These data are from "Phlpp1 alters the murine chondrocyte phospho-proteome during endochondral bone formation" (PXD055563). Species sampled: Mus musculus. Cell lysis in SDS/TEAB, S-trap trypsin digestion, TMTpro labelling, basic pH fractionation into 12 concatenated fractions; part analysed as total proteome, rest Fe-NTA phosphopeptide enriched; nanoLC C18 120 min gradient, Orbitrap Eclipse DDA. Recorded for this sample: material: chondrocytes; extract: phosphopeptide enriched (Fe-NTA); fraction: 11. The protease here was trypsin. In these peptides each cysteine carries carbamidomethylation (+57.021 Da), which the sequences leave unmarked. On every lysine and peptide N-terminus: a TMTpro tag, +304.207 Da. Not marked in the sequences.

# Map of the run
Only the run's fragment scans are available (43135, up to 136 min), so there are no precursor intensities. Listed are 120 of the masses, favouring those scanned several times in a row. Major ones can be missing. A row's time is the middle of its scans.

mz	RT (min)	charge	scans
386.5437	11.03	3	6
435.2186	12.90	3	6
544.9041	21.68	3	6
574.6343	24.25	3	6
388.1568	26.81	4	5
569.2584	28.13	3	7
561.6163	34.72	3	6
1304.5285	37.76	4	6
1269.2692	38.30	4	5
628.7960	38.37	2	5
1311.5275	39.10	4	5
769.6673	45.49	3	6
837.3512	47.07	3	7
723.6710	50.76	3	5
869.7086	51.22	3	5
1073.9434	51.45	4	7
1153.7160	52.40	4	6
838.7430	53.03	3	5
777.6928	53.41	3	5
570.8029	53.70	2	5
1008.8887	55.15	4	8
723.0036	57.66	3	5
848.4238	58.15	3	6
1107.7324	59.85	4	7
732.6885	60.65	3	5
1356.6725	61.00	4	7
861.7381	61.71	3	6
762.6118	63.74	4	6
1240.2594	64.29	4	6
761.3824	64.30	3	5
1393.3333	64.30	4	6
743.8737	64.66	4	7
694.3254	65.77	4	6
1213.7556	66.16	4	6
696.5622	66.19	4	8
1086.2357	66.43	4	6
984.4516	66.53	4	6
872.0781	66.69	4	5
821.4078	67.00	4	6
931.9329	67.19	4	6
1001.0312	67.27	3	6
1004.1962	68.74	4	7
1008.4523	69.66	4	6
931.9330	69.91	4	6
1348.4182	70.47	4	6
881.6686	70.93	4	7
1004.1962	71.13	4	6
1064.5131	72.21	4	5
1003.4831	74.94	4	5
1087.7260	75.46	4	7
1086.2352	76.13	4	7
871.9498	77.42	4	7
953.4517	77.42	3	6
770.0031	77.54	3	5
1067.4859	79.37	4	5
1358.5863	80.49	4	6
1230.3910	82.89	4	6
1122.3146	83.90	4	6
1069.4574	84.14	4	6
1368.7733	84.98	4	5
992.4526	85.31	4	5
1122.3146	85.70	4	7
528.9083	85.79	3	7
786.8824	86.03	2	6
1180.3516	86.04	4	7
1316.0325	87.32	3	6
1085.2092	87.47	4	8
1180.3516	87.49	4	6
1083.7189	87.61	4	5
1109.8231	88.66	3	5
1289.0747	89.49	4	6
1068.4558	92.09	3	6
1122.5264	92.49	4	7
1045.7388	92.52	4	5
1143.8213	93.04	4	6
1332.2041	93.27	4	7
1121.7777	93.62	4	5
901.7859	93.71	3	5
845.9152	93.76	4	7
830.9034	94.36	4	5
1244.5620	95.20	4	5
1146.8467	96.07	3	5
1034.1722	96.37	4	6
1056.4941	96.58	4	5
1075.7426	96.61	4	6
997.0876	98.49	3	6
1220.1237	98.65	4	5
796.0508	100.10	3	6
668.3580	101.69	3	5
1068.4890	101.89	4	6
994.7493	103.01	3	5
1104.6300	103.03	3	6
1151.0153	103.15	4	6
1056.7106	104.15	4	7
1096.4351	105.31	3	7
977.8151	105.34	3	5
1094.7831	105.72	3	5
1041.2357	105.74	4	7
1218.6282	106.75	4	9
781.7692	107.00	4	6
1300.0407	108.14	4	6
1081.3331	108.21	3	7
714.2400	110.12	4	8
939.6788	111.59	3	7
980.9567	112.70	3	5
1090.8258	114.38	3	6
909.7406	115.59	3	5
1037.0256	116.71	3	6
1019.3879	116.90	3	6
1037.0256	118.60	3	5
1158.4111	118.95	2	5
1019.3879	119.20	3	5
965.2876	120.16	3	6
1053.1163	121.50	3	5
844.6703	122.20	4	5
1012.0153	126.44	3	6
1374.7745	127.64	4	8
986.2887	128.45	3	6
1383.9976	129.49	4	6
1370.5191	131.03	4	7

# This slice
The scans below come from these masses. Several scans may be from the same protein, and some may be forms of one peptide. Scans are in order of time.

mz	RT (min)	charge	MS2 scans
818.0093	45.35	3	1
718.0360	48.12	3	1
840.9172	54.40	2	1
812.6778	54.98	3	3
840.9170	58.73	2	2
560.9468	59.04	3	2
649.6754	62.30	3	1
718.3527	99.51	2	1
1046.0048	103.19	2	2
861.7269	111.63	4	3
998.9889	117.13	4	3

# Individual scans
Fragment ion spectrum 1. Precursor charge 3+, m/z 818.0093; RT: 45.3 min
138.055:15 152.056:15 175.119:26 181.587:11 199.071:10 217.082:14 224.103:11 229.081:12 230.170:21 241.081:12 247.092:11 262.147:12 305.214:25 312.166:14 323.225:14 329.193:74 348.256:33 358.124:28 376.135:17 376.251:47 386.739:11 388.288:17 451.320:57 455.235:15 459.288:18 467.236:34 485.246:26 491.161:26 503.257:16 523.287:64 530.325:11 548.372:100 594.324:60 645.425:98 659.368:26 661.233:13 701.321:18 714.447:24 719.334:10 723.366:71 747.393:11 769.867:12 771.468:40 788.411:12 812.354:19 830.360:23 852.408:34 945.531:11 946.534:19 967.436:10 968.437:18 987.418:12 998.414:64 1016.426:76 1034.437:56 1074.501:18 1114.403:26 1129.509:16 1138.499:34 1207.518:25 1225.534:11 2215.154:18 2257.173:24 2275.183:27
Identified fragments: 175.12: y1; 329.19: y3; 1114.40: y10; 376.25: b1; 523.29: b2; 594.32: b3; 723.37: b4; 852.41: b5; 967.44: b6; 1138.50: b8; 1225.53: b9; 312.17: y3-NH3; 485.25: y5-H3PO4; 701.32: y7-H3PO4; 830.36: y8-H3PO4; 1016.43: y10-H3PO4; 1129.51: y11-H3PO4; 459.29: b2-CH4SO; 530.33: b3-CH4SO; 659.37: b4-CH4SO; 788.41: b5-CH4SO; 1074.50: b8-CH4SO; 1207.52: b9-H2O; 348.26: a1; 305.21: whole tag
Plausible peptides:
- AM(+15.99)AEEDNGSIGEETDSS(+79.97)PGR [50%]
- AM(+15.99)AEEDNGSIGEET(+79.97)DSSPGR [30%]
- AM(+15.99)AEEDNGSIGEETDS(+79.97)SPGR [15%]
Protein: Stromal interaction molecule 1 (Stim1, P70302)

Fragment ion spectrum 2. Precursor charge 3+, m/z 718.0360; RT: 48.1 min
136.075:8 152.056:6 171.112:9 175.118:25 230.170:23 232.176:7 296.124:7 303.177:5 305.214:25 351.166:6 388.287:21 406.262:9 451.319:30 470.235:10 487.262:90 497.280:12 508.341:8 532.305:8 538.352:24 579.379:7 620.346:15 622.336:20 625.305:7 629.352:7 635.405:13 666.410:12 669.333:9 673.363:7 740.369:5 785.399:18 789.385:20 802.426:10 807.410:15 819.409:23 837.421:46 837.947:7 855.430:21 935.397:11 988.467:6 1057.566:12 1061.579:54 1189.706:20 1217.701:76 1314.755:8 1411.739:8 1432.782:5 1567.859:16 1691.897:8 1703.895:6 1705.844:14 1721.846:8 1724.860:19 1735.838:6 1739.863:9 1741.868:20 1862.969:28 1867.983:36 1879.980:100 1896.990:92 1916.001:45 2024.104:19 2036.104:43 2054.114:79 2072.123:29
Identified fragments: 175.12: y1; 303.18: y2; 487.26: y4; 935.40: y8; 406.26: b1; 622.34: b3; 785.40: b4; 1217.70: b5; 1314.76: b6; 470.24: y4-NH3; 740.37: y7-H3PO4; 837.42: y8-H3PO4; 1432.78: y10-H3PO4; 1567.86: b9-H3PO4; 1189.71: a5; 136.08: immonium Y; 305.21: whole tag
Plausible peptides:
- TSEYKPPSS(+79.97)PSQR [80%]
- TSEYKPPS(+79.97)SPSQR [20%]
Protein: Kinesin-like protein KIF26B (Kif26b, Q7TNC6)

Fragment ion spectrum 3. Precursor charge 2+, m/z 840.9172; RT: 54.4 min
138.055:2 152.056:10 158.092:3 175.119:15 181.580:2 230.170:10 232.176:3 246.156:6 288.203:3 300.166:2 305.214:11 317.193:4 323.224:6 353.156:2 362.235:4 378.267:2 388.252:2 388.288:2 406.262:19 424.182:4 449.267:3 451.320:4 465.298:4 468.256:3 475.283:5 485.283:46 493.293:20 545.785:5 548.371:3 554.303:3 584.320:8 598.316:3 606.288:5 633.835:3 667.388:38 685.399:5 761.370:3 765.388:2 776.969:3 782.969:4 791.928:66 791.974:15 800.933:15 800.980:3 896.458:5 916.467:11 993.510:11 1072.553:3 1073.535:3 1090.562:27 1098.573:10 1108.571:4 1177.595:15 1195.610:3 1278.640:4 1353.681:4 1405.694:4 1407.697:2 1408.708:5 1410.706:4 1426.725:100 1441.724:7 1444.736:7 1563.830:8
Identified fragments: 175.12: y1; 246.16: y2; 317.19: y3; 485.28: y5; 406.26: b1; 493.29: b2; 916.47: b7; 158.09: y1-NH3; 300.17: y3-NH3; 468.26: y5-NH3; 554.30: y6-H3PO4; 667.39: y7-H3PO4; 896.46: y10-H3PO4; 993.51: y11-H3PO4; 1090.56: y12-H3PO4; 545.79: y12-H3PO4++; 1177.60: y13-H3PO4; 475.28: b2-H2O; 1098.57: b9-H3PO4; 378.27: a1; 465.30: a2; 791.93: p-H3PO4++; 424.18: PPGGD internal; 305.21: whole tag
Plausible peptides:
- TSPPGGDLS(+79.97)PAAAR [99%]
Protein: Forkhead box protein C2 (Foxc2, Q61850)

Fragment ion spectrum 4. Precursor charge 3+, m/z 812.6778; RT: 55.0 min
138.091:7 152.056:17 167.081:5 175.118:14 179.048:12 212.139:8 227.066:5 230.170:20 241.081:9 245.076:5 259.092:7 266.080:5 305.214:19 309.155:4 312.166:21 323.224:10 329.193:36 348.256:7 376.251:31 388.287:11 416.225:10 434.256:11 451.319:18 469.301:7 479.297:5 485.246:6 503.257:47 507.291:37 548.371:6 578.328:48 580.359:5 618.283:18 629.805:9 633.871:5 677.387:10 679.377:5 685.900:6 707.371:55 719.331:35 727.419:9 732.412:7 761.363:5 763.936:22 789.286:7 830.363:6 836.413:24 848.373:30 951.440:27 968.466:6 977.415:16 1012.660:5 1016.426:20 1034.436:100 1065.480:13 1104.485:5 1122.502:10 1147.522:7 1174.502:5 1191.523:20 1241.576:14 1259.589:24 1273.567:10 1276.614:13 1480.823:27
Identified fragments: 175.12: y1; 329.19: y3; 416.23: y4; 503.26: y5; 618.28: y6; 719.33: y7; 848.37: y8; 977.42: y9; 1034.44: y10; 1147.52: y11; 376.25: b1; 507.29: b2; 578.33: b3; 707.37: b4; 836.41: b5; 951.44: b6; 1065.48: b7; 1122.50: b8; 312.17: y3-NH3; 485.25: y5-H2O; 830.36: y8-H2O; 1016.43: y10-H2O; 1273.57: y13-H3PO4; 1104.49: b8-H2O; 1191.52: b9-H3PO4; 348.26: a1; 479.30: a2; 679.38: a4; 227.07: ED-H2O internal; 241.08: EE-H2O internal; 245.08: ED internal; 259.09: EE internal; 305.21: whole tag
Plausible peptides:
- AMAEEDNGS(+79.97)IGEETDSSPGR [99%]
Protein: Stromal interaction molecule 1 (Stim1, P70302)

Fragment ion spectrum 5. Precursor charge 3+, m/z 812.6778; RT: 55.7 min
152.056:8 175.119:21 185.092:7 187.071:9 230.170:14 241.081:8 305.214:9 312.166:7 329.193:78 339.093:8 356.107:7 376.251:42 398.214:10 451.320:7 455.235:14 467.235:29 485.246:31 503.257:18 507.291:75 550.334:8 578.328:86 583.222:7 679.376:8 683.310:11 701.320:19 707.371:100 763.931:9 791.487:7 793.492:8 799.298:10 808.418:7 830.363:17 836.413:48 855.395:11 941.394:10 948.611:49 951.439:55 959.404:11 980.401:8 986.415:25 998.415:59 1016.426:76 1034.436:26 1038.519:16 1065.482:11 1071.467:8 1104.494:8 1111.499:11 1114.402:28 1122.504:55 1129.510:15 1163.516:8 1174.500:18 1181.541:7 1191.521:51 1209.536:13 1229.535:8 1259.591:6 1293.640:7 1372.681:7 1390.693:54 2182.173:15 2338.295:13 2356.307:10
The same precursor as scan 4. A modification may sit on another residue here, which would move the fragments between the two sites. The peaks in common include scan 4's b3, b4, b5, b6, b7, b8, y1 and y3.
Identified fragments: 175.12: y1; 329.19: y3; 583.22: y5; 799.30: y7; 1114.40: y10; 376.25: b1; 507.29: b2; 578.33: b3; 707.37: b4; 836.41: b5; 951.44: b6; 1065.48: b7; 1122.50: b8; 1209.54: b9; 312.17: y3-NH3; 398.21: y4-H3PO4; 485.25: y5-H3PO4; 701.32: y7-H3PO4; 830.36: y8-H3PO4; 959.40: y9-H3PO4; 1016.43: y10-H3PO4; 1129.51: y11-H3PO4; 1104.49: b8-H2O; 1191.52: b9-H2O; 550.33: a3; 679.38: a4; 808.42: a5; 1181.54: a9; 187.07: GE internal; 305.21: whole tag
Plausible peptides:
- AMAEEDNGSIGEETDSS(+79.97)PGR [90%]
- AMAEEDNGSIGEETDS(+79.97)SPGR [5%]
Protein: Stromal interaction molecule 1 (Stim1, P70302)

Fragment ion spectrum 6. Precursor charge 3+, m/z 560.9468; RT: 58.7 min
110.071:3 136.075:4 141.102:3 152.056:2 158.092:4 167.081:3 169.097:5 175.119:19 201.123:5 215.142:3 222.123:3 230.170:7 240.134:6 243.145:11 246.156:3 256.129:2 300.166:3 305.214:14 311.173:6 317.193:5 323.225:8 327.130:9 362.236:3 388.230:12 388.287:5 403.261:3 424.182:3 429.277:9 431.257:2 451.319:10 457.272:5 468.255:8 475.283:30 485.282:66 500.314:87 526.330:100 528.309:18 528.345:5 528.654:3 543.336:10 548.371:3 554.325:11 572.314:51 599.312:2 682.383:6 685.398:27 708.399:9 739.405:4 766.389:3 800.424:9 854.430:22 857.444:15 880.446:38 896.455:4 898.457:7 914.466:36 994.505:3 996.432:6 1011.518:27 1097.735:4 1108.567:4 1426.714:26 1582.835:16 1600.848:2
Same neutral mass as scan 3, at another charge, but 4 min later. A modification may sit on another residue here, which would move the fragments between the two sites. Shared peaks include scan 3's y1, y2, y3 and y5.
Identified fragments: 175.12: y1; 246.16: y2; 317.19: y3; 388.23: y4; 485.28: y5; 243.15: y5++; 572.31: y6; 685.40: y7; 800.42: y8; 857.44: y9; 914.47: y10; 1011.52: y11; 1108.57: y12; 996.43: b7; 158.09: y1-NH3; 300.17: y3-NH3; 468.26: y5-NH3; 896.46: y10-H2O; 475.28: b2-H3PO4; 898.46: b7-H3PO4; 141.10: PA-CO internal; 169.10: PA internal; 201.12: LS internal; 240.13: PAA internal; 256.13: SPA internal; 311.17: PAAA internal; 327.13: PGGD internal; 424.18: PPGGD internal; 305.21: whole tag
Plausible peptides:
- TS(+79.97)PPGGDLSPAAAR [80%]
- T(+79.97)SPPGGDLSPAAAR [20%]
Protein: Forkhead box protein C2 (Foxc2, Q61850)

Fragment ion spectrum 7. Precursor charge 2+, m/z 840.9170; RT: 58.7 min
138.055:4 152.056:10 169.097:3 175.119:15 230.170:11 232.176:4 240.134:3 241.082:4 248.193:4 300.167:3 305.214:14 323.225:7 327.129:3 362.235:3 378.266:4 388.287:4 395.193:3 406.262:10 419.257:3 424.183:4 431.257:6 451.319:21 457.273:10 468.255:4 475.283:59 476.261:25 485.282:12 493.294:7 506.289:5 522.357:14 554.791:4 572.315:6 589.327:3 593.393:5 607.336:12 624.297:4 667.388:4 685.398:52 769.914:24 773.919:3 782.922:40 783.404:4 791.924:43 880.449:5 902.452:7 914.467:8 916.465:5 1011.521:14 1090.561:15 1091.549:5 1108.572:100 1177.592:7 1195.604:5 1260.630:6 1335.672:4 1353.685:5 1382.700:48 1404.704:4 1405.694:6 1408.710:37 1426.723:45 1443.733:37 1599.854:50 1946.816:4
The same precursor as scan 3, but 4 min later. A modification may sit on another residue here, which would move the fragments between the two sites. Recurring here: scan 3's b1, y1 and y5.
Identified fragments: 175.12: y1; 485.28: y5; 572.32: y6; 685.40: y7; 914.47: y10; 1011.52: y11; 1108.57: y12; 554.79: y12++; 406.26: b1; 300.17: y3-NH3; 468.26: y5-NH3; 667.39: y7-H2O; 783.40: y8-NH3; 1090.56: y12-H2O; 1091.55: y12-NH3; 1177.59: y13-H3PO4; 475.28: b2-H3PO4; 378.27: a1; 791.92: p-H3PO4++; 169.10: PA internal; 240.13: PAA internal; 327.13: PGGD internal; 424.18: PPGGD internal; 305.21: whole tag
Plausible peptides:
- TS(+79.97)PPGGDLSPAAAR [98%]
Protein: Forkhead box protein C2 (Foxc2, Q61850)

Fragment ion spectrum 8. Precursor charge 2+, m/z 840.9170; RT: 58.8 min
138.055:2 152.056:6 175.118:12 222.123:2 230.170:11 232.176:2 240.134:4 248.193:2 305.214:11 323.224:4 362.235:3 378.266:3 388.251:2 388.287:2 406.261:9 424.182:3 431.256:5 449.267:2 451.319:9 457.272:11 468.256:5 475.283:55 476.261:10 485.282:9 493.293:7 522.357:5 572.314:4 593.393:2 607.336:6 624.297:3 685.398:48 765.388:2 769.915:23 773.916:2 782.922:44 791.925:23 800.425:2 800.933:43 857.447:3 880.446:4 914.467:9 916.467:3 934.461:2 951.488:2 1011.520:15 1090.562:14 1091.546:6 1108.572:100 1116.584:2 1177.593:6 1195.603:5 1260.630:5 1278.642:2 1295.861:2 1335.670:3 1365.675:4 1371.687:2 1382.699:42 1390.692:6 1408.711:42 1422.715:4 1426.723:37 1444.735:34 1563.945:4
Same precursor as scan 7 and at about the same time. Shared peaks include scan 7's b1, y1, y5, y6, y7, y10, y11 and y12.
Identified fragments: 175.12: y1; 485.28: y5; 572.31: y6; 685.40: y7; 800.43: y8; 857.45: y9; 914.47: y10; 1011.52: y11; 1108.57: y12; 406.26: b1; 468.26: y5-NH3; 1090.56: y12-H2O; 1091.55: y12-NH3; 1177.59: y13-H3PO4; 475.28: b2-H3PO4; 378.27: a1; 791.93: p-H3PO4++; 240.13: PAA internal; 424.18: PPGGD internal; 305.21: whole tag
Plausible peptides:
- TS(+79.97)PPGGDLSPAAAR [95%]
Protein: Forkhead box protein C2 (Foxc2, Q61850)

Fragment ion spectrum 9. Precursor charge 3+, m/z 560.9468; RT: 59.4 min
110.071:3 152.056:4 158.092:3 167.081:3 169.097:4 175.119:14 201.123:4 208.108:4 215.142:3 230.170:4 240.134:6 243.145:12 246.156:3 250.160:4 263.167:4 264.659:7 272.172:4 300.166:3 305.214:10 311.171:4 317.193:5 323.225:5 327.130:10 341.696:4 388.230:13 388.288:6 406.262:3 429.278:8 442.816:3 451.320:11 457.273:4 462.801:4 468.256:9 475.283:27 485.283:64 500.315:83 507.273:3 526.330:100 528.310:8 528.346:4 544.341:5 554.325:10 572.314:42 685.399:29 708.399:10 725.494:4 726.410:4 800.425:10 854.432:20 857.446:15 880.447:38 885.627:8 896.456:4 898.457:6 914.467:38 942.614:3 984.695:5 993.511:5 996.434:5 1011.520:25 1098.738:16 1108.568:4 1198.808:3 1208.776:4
The same neutral mass as scan 7, at another charge. The peaks in common include that scan's b1, y1, y5, y6, y7, y10, y11 and y12.
Identified fragments: 175.12: y1; 246.16: y2; 317.19: y3; 388.23: y4; 485.28: y5; 243.15: y5++; 572.31: y6; 685.40: y7; 800.43: y8; 857.45: y9; 914.47: y10; 1011.52: y11; 1108.57: y12; 406.26: b1; 996.43: b7; 158.09: y1-NH3; 300.17: y3-NH3; 468.26: y5-NH3; 896.46: y10-H2O; 993.51: y11-H2O; 475.28: b2-H3PO4; 726.41: b5-H3PO4; 898.46: b7-H3PO4; 169.10: PA internal; 201.12: LS internal; 240.13: PAA internal; 311.17: PAAA internal; 327.13: PGGD internal; 305.21: whole tag
Plausible peptides:
- TS(+79.97)PPGGDLSPAAAR [98%]
Protein: Forkhead box protein C2 (Foxc2, Q61850)

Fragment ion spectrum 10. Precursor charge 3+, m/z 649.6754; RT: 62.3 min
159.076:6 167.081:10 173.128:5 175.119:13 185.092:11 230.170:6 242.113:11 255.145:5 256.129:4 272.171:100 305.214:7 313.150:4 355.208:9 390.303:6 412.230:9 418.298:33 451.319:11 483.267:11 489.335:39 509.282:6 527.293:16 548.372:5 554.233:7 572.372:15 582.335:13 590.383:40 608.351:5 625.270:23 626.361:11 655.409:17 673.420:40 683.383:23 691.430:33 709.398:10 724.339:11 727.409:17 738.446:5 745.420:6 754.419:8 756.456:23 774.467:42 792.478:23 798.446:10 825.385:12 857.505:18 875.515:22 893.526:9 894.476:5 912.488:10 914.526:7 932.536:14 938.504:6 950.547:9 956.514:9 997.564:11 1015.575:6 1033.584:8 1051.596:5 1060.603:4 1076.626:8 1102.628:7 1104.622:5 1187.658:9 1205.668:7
Identified fragments: 175.12: y1; 272.17: y2; 554.23: y4; 625.27: y5; 724.34: y6; 825.39: y7; 418.30: b1; 489.34: b2; 590.38: b3; 691.43: b4; 792.48: b5; 893.53: b6; 950.55: b7; 1051.60: b8; 255.15: y2-NH3; 355.21: y3-H3PO4; 527.29: y5-H3PO4; 626.36: y6-H3PO4; 727.41: y7-H3PO4; 798.45: y8-H3PO4; 956.51: y10-H3PO4; 572.37: b3-H2O; 673.42: b4-H2O; 774.47: b5-H2O; 875.52: b6-H2O; 932.54: b7-H2O; 1033.58: b8-H2O; 1104.62: b9-H2O; 1205.67: b10-H2O; 390.30: a1; 159.08: TG internal; 305.21: whole tag
Plausible peptides:
- IATTTTGTATVATT(+79.97)PR [98%]
Protein: Nuclear mitotic apparatus protein 1 (Numa1, E9Q7G0)

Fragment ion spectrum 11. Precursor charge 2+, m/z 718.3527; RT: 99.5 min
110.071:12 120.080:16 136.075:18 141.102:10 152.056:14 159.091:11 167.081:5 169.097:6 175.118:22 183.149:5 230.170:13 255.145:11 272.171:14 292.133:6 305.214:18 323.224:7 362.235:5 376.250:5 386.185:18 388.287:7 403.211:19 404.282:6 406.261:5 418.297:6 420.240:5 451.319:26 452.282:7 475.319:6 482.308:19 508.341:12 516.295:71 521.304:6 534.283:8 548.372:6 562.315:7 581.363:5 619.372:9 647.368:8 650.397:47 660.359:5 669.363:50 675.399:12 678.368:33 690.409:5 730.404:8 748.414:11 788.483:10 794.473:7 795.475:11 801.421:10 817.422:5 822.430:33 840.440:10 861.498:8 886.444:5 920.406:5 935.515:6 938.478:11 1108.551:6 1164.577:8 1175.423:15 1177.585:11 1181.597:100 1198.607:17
Identified fragments: 175.12: y1; 403.21: y3; 516.30: y4; 817.42: y7; 452.28: b1; 920.41: b5; 386.19: y3-NH3; 886.44: y8-H3PO4; 521.30: b2-H3PO4; 822.43: b5-H3PO4; 935.52: b6-H3PO4; 669.36: p-H3PO4++; 120.08: immonium F; 305.21: whole tag
Plausible peptides:
- FS(+79.97)VSDIPMR [85%]
- anything else [15%]
Protein: PAK4-inhibitor INKA1 (Inka1, Q9CX62)

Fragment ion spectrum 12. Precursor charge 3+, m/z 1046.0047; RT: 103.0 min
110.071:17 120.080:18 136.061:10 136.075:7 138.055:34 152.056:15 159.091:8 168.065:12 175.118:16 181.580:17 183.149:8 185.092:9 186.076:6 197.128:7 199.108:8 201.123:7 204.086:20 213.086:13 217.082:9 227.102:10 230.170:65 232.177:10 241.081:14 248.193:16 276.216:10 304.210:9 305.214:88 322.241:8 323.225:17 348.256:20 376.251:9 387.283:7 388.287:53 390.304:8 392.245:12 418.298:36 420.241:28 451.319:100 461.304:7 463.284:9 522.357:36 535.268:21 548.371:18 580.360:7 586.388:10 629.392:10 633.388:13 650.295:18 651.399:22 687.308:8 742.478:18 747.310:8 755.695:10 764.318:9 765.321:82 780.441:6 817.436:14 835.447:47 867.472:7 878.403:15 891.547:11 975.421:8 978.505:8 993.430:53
Identified fragments: -
Plausible peptides: none found

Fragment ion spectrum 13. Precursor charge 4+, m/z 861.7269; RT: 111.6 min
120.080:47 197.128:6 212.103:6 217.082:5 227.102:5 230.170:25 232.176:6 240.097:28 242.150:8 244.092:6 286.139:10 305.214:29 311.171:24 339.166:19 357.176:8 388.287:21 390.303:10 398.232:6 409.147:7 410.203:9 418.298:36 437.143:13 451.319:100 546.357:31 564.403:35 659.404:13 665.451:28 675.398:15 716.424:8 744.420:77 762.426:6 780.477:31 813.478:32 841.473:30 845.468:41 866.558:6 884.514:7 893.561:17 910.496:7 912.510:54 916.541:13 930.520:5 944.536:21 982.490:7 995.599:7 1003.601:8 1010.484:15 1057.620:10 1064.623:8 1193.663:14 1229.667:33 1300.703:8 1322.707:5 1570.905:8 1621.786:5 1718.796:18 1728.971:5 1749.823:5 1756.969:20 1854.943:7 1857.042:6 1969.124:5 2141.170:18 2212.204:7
Identified fragments: 451.32: y1; 564.40: y2; 665.45: y3; 780.48: y4; 893.56: y5; 418.30: b1; 546.36: b2; 675.40: b3; 1010.48: b6; 1854.94: b11; 1003.60: y6-H2O; 744.42: b4-H3PO4; 841.47: b5-H3PO4; 912.51: b6-H3PO4; 1570.91: b9-H3PO4; 1756.97: b11-H3PO4; 1969.12: b13-H3PO4; 2141.17: b15-H3PO4; 2212.20: b16-H3PO4; 390.30: a1; 982.49: a6; 217.08: DT internal; 227.10: PE internal; 242.15: LQ internal; 244.09: GDA internal; 286.14: GEV internal; 357.18: QLD internal; 659.40: PEK internal; 716.42: PEKG internal; 845.47: PEKGE internal; 884.51: PAPEKG internal; 944.54: PEKGEV internal; 305.21: whole tag
Plausible peptides:
- LQES(+79.97)PAPEKGEVLGDALQLDTLK [99%]
Protein: Nuclear mitotic apparatus protein 1 (Numa1, E9Q7G0)

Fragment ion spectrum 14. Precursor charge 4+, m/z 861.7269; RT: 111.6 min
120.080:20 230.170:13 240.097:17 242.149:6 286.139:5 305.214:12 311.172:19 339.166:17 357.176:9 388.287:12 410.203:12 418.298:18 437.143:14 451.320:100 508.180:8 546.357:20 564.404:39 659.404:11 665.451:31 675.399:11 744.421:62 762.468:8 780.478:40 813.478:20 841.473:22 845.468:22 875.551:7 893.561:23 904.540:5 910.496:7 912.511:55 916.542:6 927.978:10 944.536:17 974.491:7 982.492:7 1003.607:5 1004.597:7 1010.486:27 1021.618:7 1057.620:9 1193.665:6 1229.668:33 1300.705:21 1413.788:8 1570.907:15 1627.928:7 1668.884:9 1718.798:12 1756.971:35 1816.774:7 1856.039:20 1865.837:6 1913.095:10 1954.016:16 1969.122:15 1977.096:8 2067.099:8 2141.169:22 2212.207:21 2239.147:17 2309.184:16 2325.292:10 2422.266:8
The same precursor as scan 13 and at about the same time. Recurring here: scan 13's b2, b3, b6, y1, y2, y3, y4 and y5.
Identified fragments: 451.32: y1; 564.40: y2; 665.45: y3; 780.48: y4; 893.56: y5; 1021.62: y6; 418.30: b1; 546.36: b2; 675.40: b3; 1010.49: b6; 1668.88: b9; 927.98: b11++; 1954.02: b12; 2067.10: b13; 2239.15: b15; 762.47: y4-H2O; 875.55: y5-H2O; 1003.61: y6-H2O; 1004.60: y6-NH3; 744.42: b4-H3PO4; 841.47: b5-H3PO4; 912.51: b6-H3PO4; 1570.91: b9-H3PO4; 1627.93: b10-H3PO4; 1756.97: b11-H3PO4; 1856.04: b12-H3PO4; 1969.12: b13-H3PO4; 2141.17: b15-H3PO4; 2212.21: b16-H3PO4; 2325.29: b17-H3PO4; 982.49: a6; 242.15: LQ internal; 286.14: GEV internal; 357.18: QLD internal; 659.40: PEK internal; 845.47: PEKGE internal; 944.54: PEKGEV internal; 305.21: whole tag
Plausible peptides:
- LQES(+79.97)PAPEKGEVLGDALQLDTLK [99%]
Protein: Nuclear mitotic apparatus protein 1 (Numa1, E9Q7G0)

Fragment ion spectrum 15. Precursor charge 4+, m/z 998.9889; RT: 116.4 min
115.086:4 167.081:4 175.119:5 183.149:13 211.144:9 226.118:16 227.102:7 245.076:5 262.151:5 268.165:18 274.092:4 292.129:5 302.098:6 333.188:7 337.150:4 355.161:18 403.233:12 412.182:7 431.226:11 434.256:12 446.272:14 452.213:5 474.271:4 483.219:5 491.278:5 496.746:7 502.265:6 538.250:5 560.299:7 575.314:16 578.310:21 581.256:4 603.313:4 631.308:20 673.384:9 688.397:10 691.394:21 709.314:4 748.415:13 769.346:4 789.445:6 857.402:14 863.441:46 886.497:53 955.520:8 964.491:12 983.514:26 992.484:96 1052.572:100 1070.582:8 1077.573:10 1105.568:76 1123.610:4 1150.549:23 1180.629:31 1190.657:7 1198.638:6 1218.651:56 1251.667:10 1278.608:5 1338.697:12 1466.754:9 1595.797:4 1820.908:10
Identified fragments: 175.12: y1; 262.15: y2; 333.19: y3; 446.27: y4; 575.31: y5; 688.40: y6; 789.45: y7; 886.50: y8; 1150.55: y10; 1278.61: y12; 434.26: b1; 491.28: b2; 578.31: b3; 691.39: b4; 748.42: b5; 863.44: b6; 992.48: b7; 1105.57: b8; 1218.65: b9; 955.52: y9-H3PO4; 1052.57: y10-H3PO4; 1123.61: y11-H3PO4; 1180.63: y12-H3PO4; 1251.67: y13-H3PO4; 1338.70: y14-H3PO4; 1466.75: y16-H3PO4; 1595.80: y17-H3PO4; 1820.91: y19-H3PO4; 560.30: b3-H2O; 673.38: b4-H2O; 964.49: a7; 1077.57: a8; 1190.66: a9; 183.15: LP-CO internal; 211.14: LP internal; 226.12: PQ internal; 227.10: EP internal; 245.08: DE internal; 268.17: PLG internal; 292.13: GYA internal; 302.10: GDE internal; 337.15: EPQ-H2O internal; 355.16: EPQ internal; 412.18: PQEG internal; 431.23: PLGY internal; 452.21: PEPQ internal; 483.22: PQEGA internal; 502.27: PLGYA internal; 581.26: PEPQE internal; 631.31: PLGYAE internal
Plausible peptides:
- EGSLGDELLPLGYAEPEPQEGASAGAPS(+79.97)PTLELASR [99%]
Protein: BTB/POZ domain-containing protein KCTD12 (Kctd12, Q6WVG3)

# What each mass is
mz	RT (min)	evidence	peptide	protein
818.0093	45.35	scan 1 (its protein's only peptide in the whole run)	AM(+15.99)AEEDNGSIGEETDSS(+79.97)PGR (site uncertain)	Stim1 (rests on one peptide)
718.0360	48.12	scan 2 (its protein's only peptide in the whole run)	TSEYKPPSS(+79.97)PSQR (site uncertain)	Kif26b (rests on one peptide)
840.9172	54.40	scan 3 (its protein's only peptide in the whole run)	TSPPGGDLS(+79.97)PAAAR	Foxc2 (rests on one peptide)
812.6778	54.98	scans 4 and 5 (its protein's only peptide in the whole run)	AMAEEDNGS(+79.97)IGEETDSSPGR	Stim1 (rests on one peptide)
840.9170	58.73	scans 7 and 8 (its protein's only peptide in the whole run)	TS(+79.97)PPGGDLSPAAAR	Foxc2 (rests on one peptide)
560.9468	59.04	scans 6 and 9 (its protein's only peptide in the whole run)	TS(+79.97)PPGGDLSPAAAR	Foxc2 (rests on one peptide)
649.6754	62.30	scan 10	IATTTTGTATVATT(+79.97)PR	Numa1
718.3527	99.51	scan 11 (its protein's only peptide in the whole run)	FS(+79.97)VSDIPMR	Inka1 (rests on one peptide)
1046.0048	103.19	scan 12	no label	-
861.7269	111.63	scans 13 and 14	LQES(+79.97)PAPEKGEVLGDALQLDTLK	Numa1
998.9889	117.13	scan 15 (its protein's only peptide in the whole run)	EGSLGDELLPLGYAEPEPQEGASAGAPS(+79.97)PTLELASR	Kctd12 (rests on one peptide)

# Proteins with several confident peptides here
- Scans 10, 13 and 14: 2 peptides of Nuclear mitotic apparatus protein 1 (Numa1, E9Q7G0). These scans cover residues 395-417 and 2072-2087 of its 2094 residues.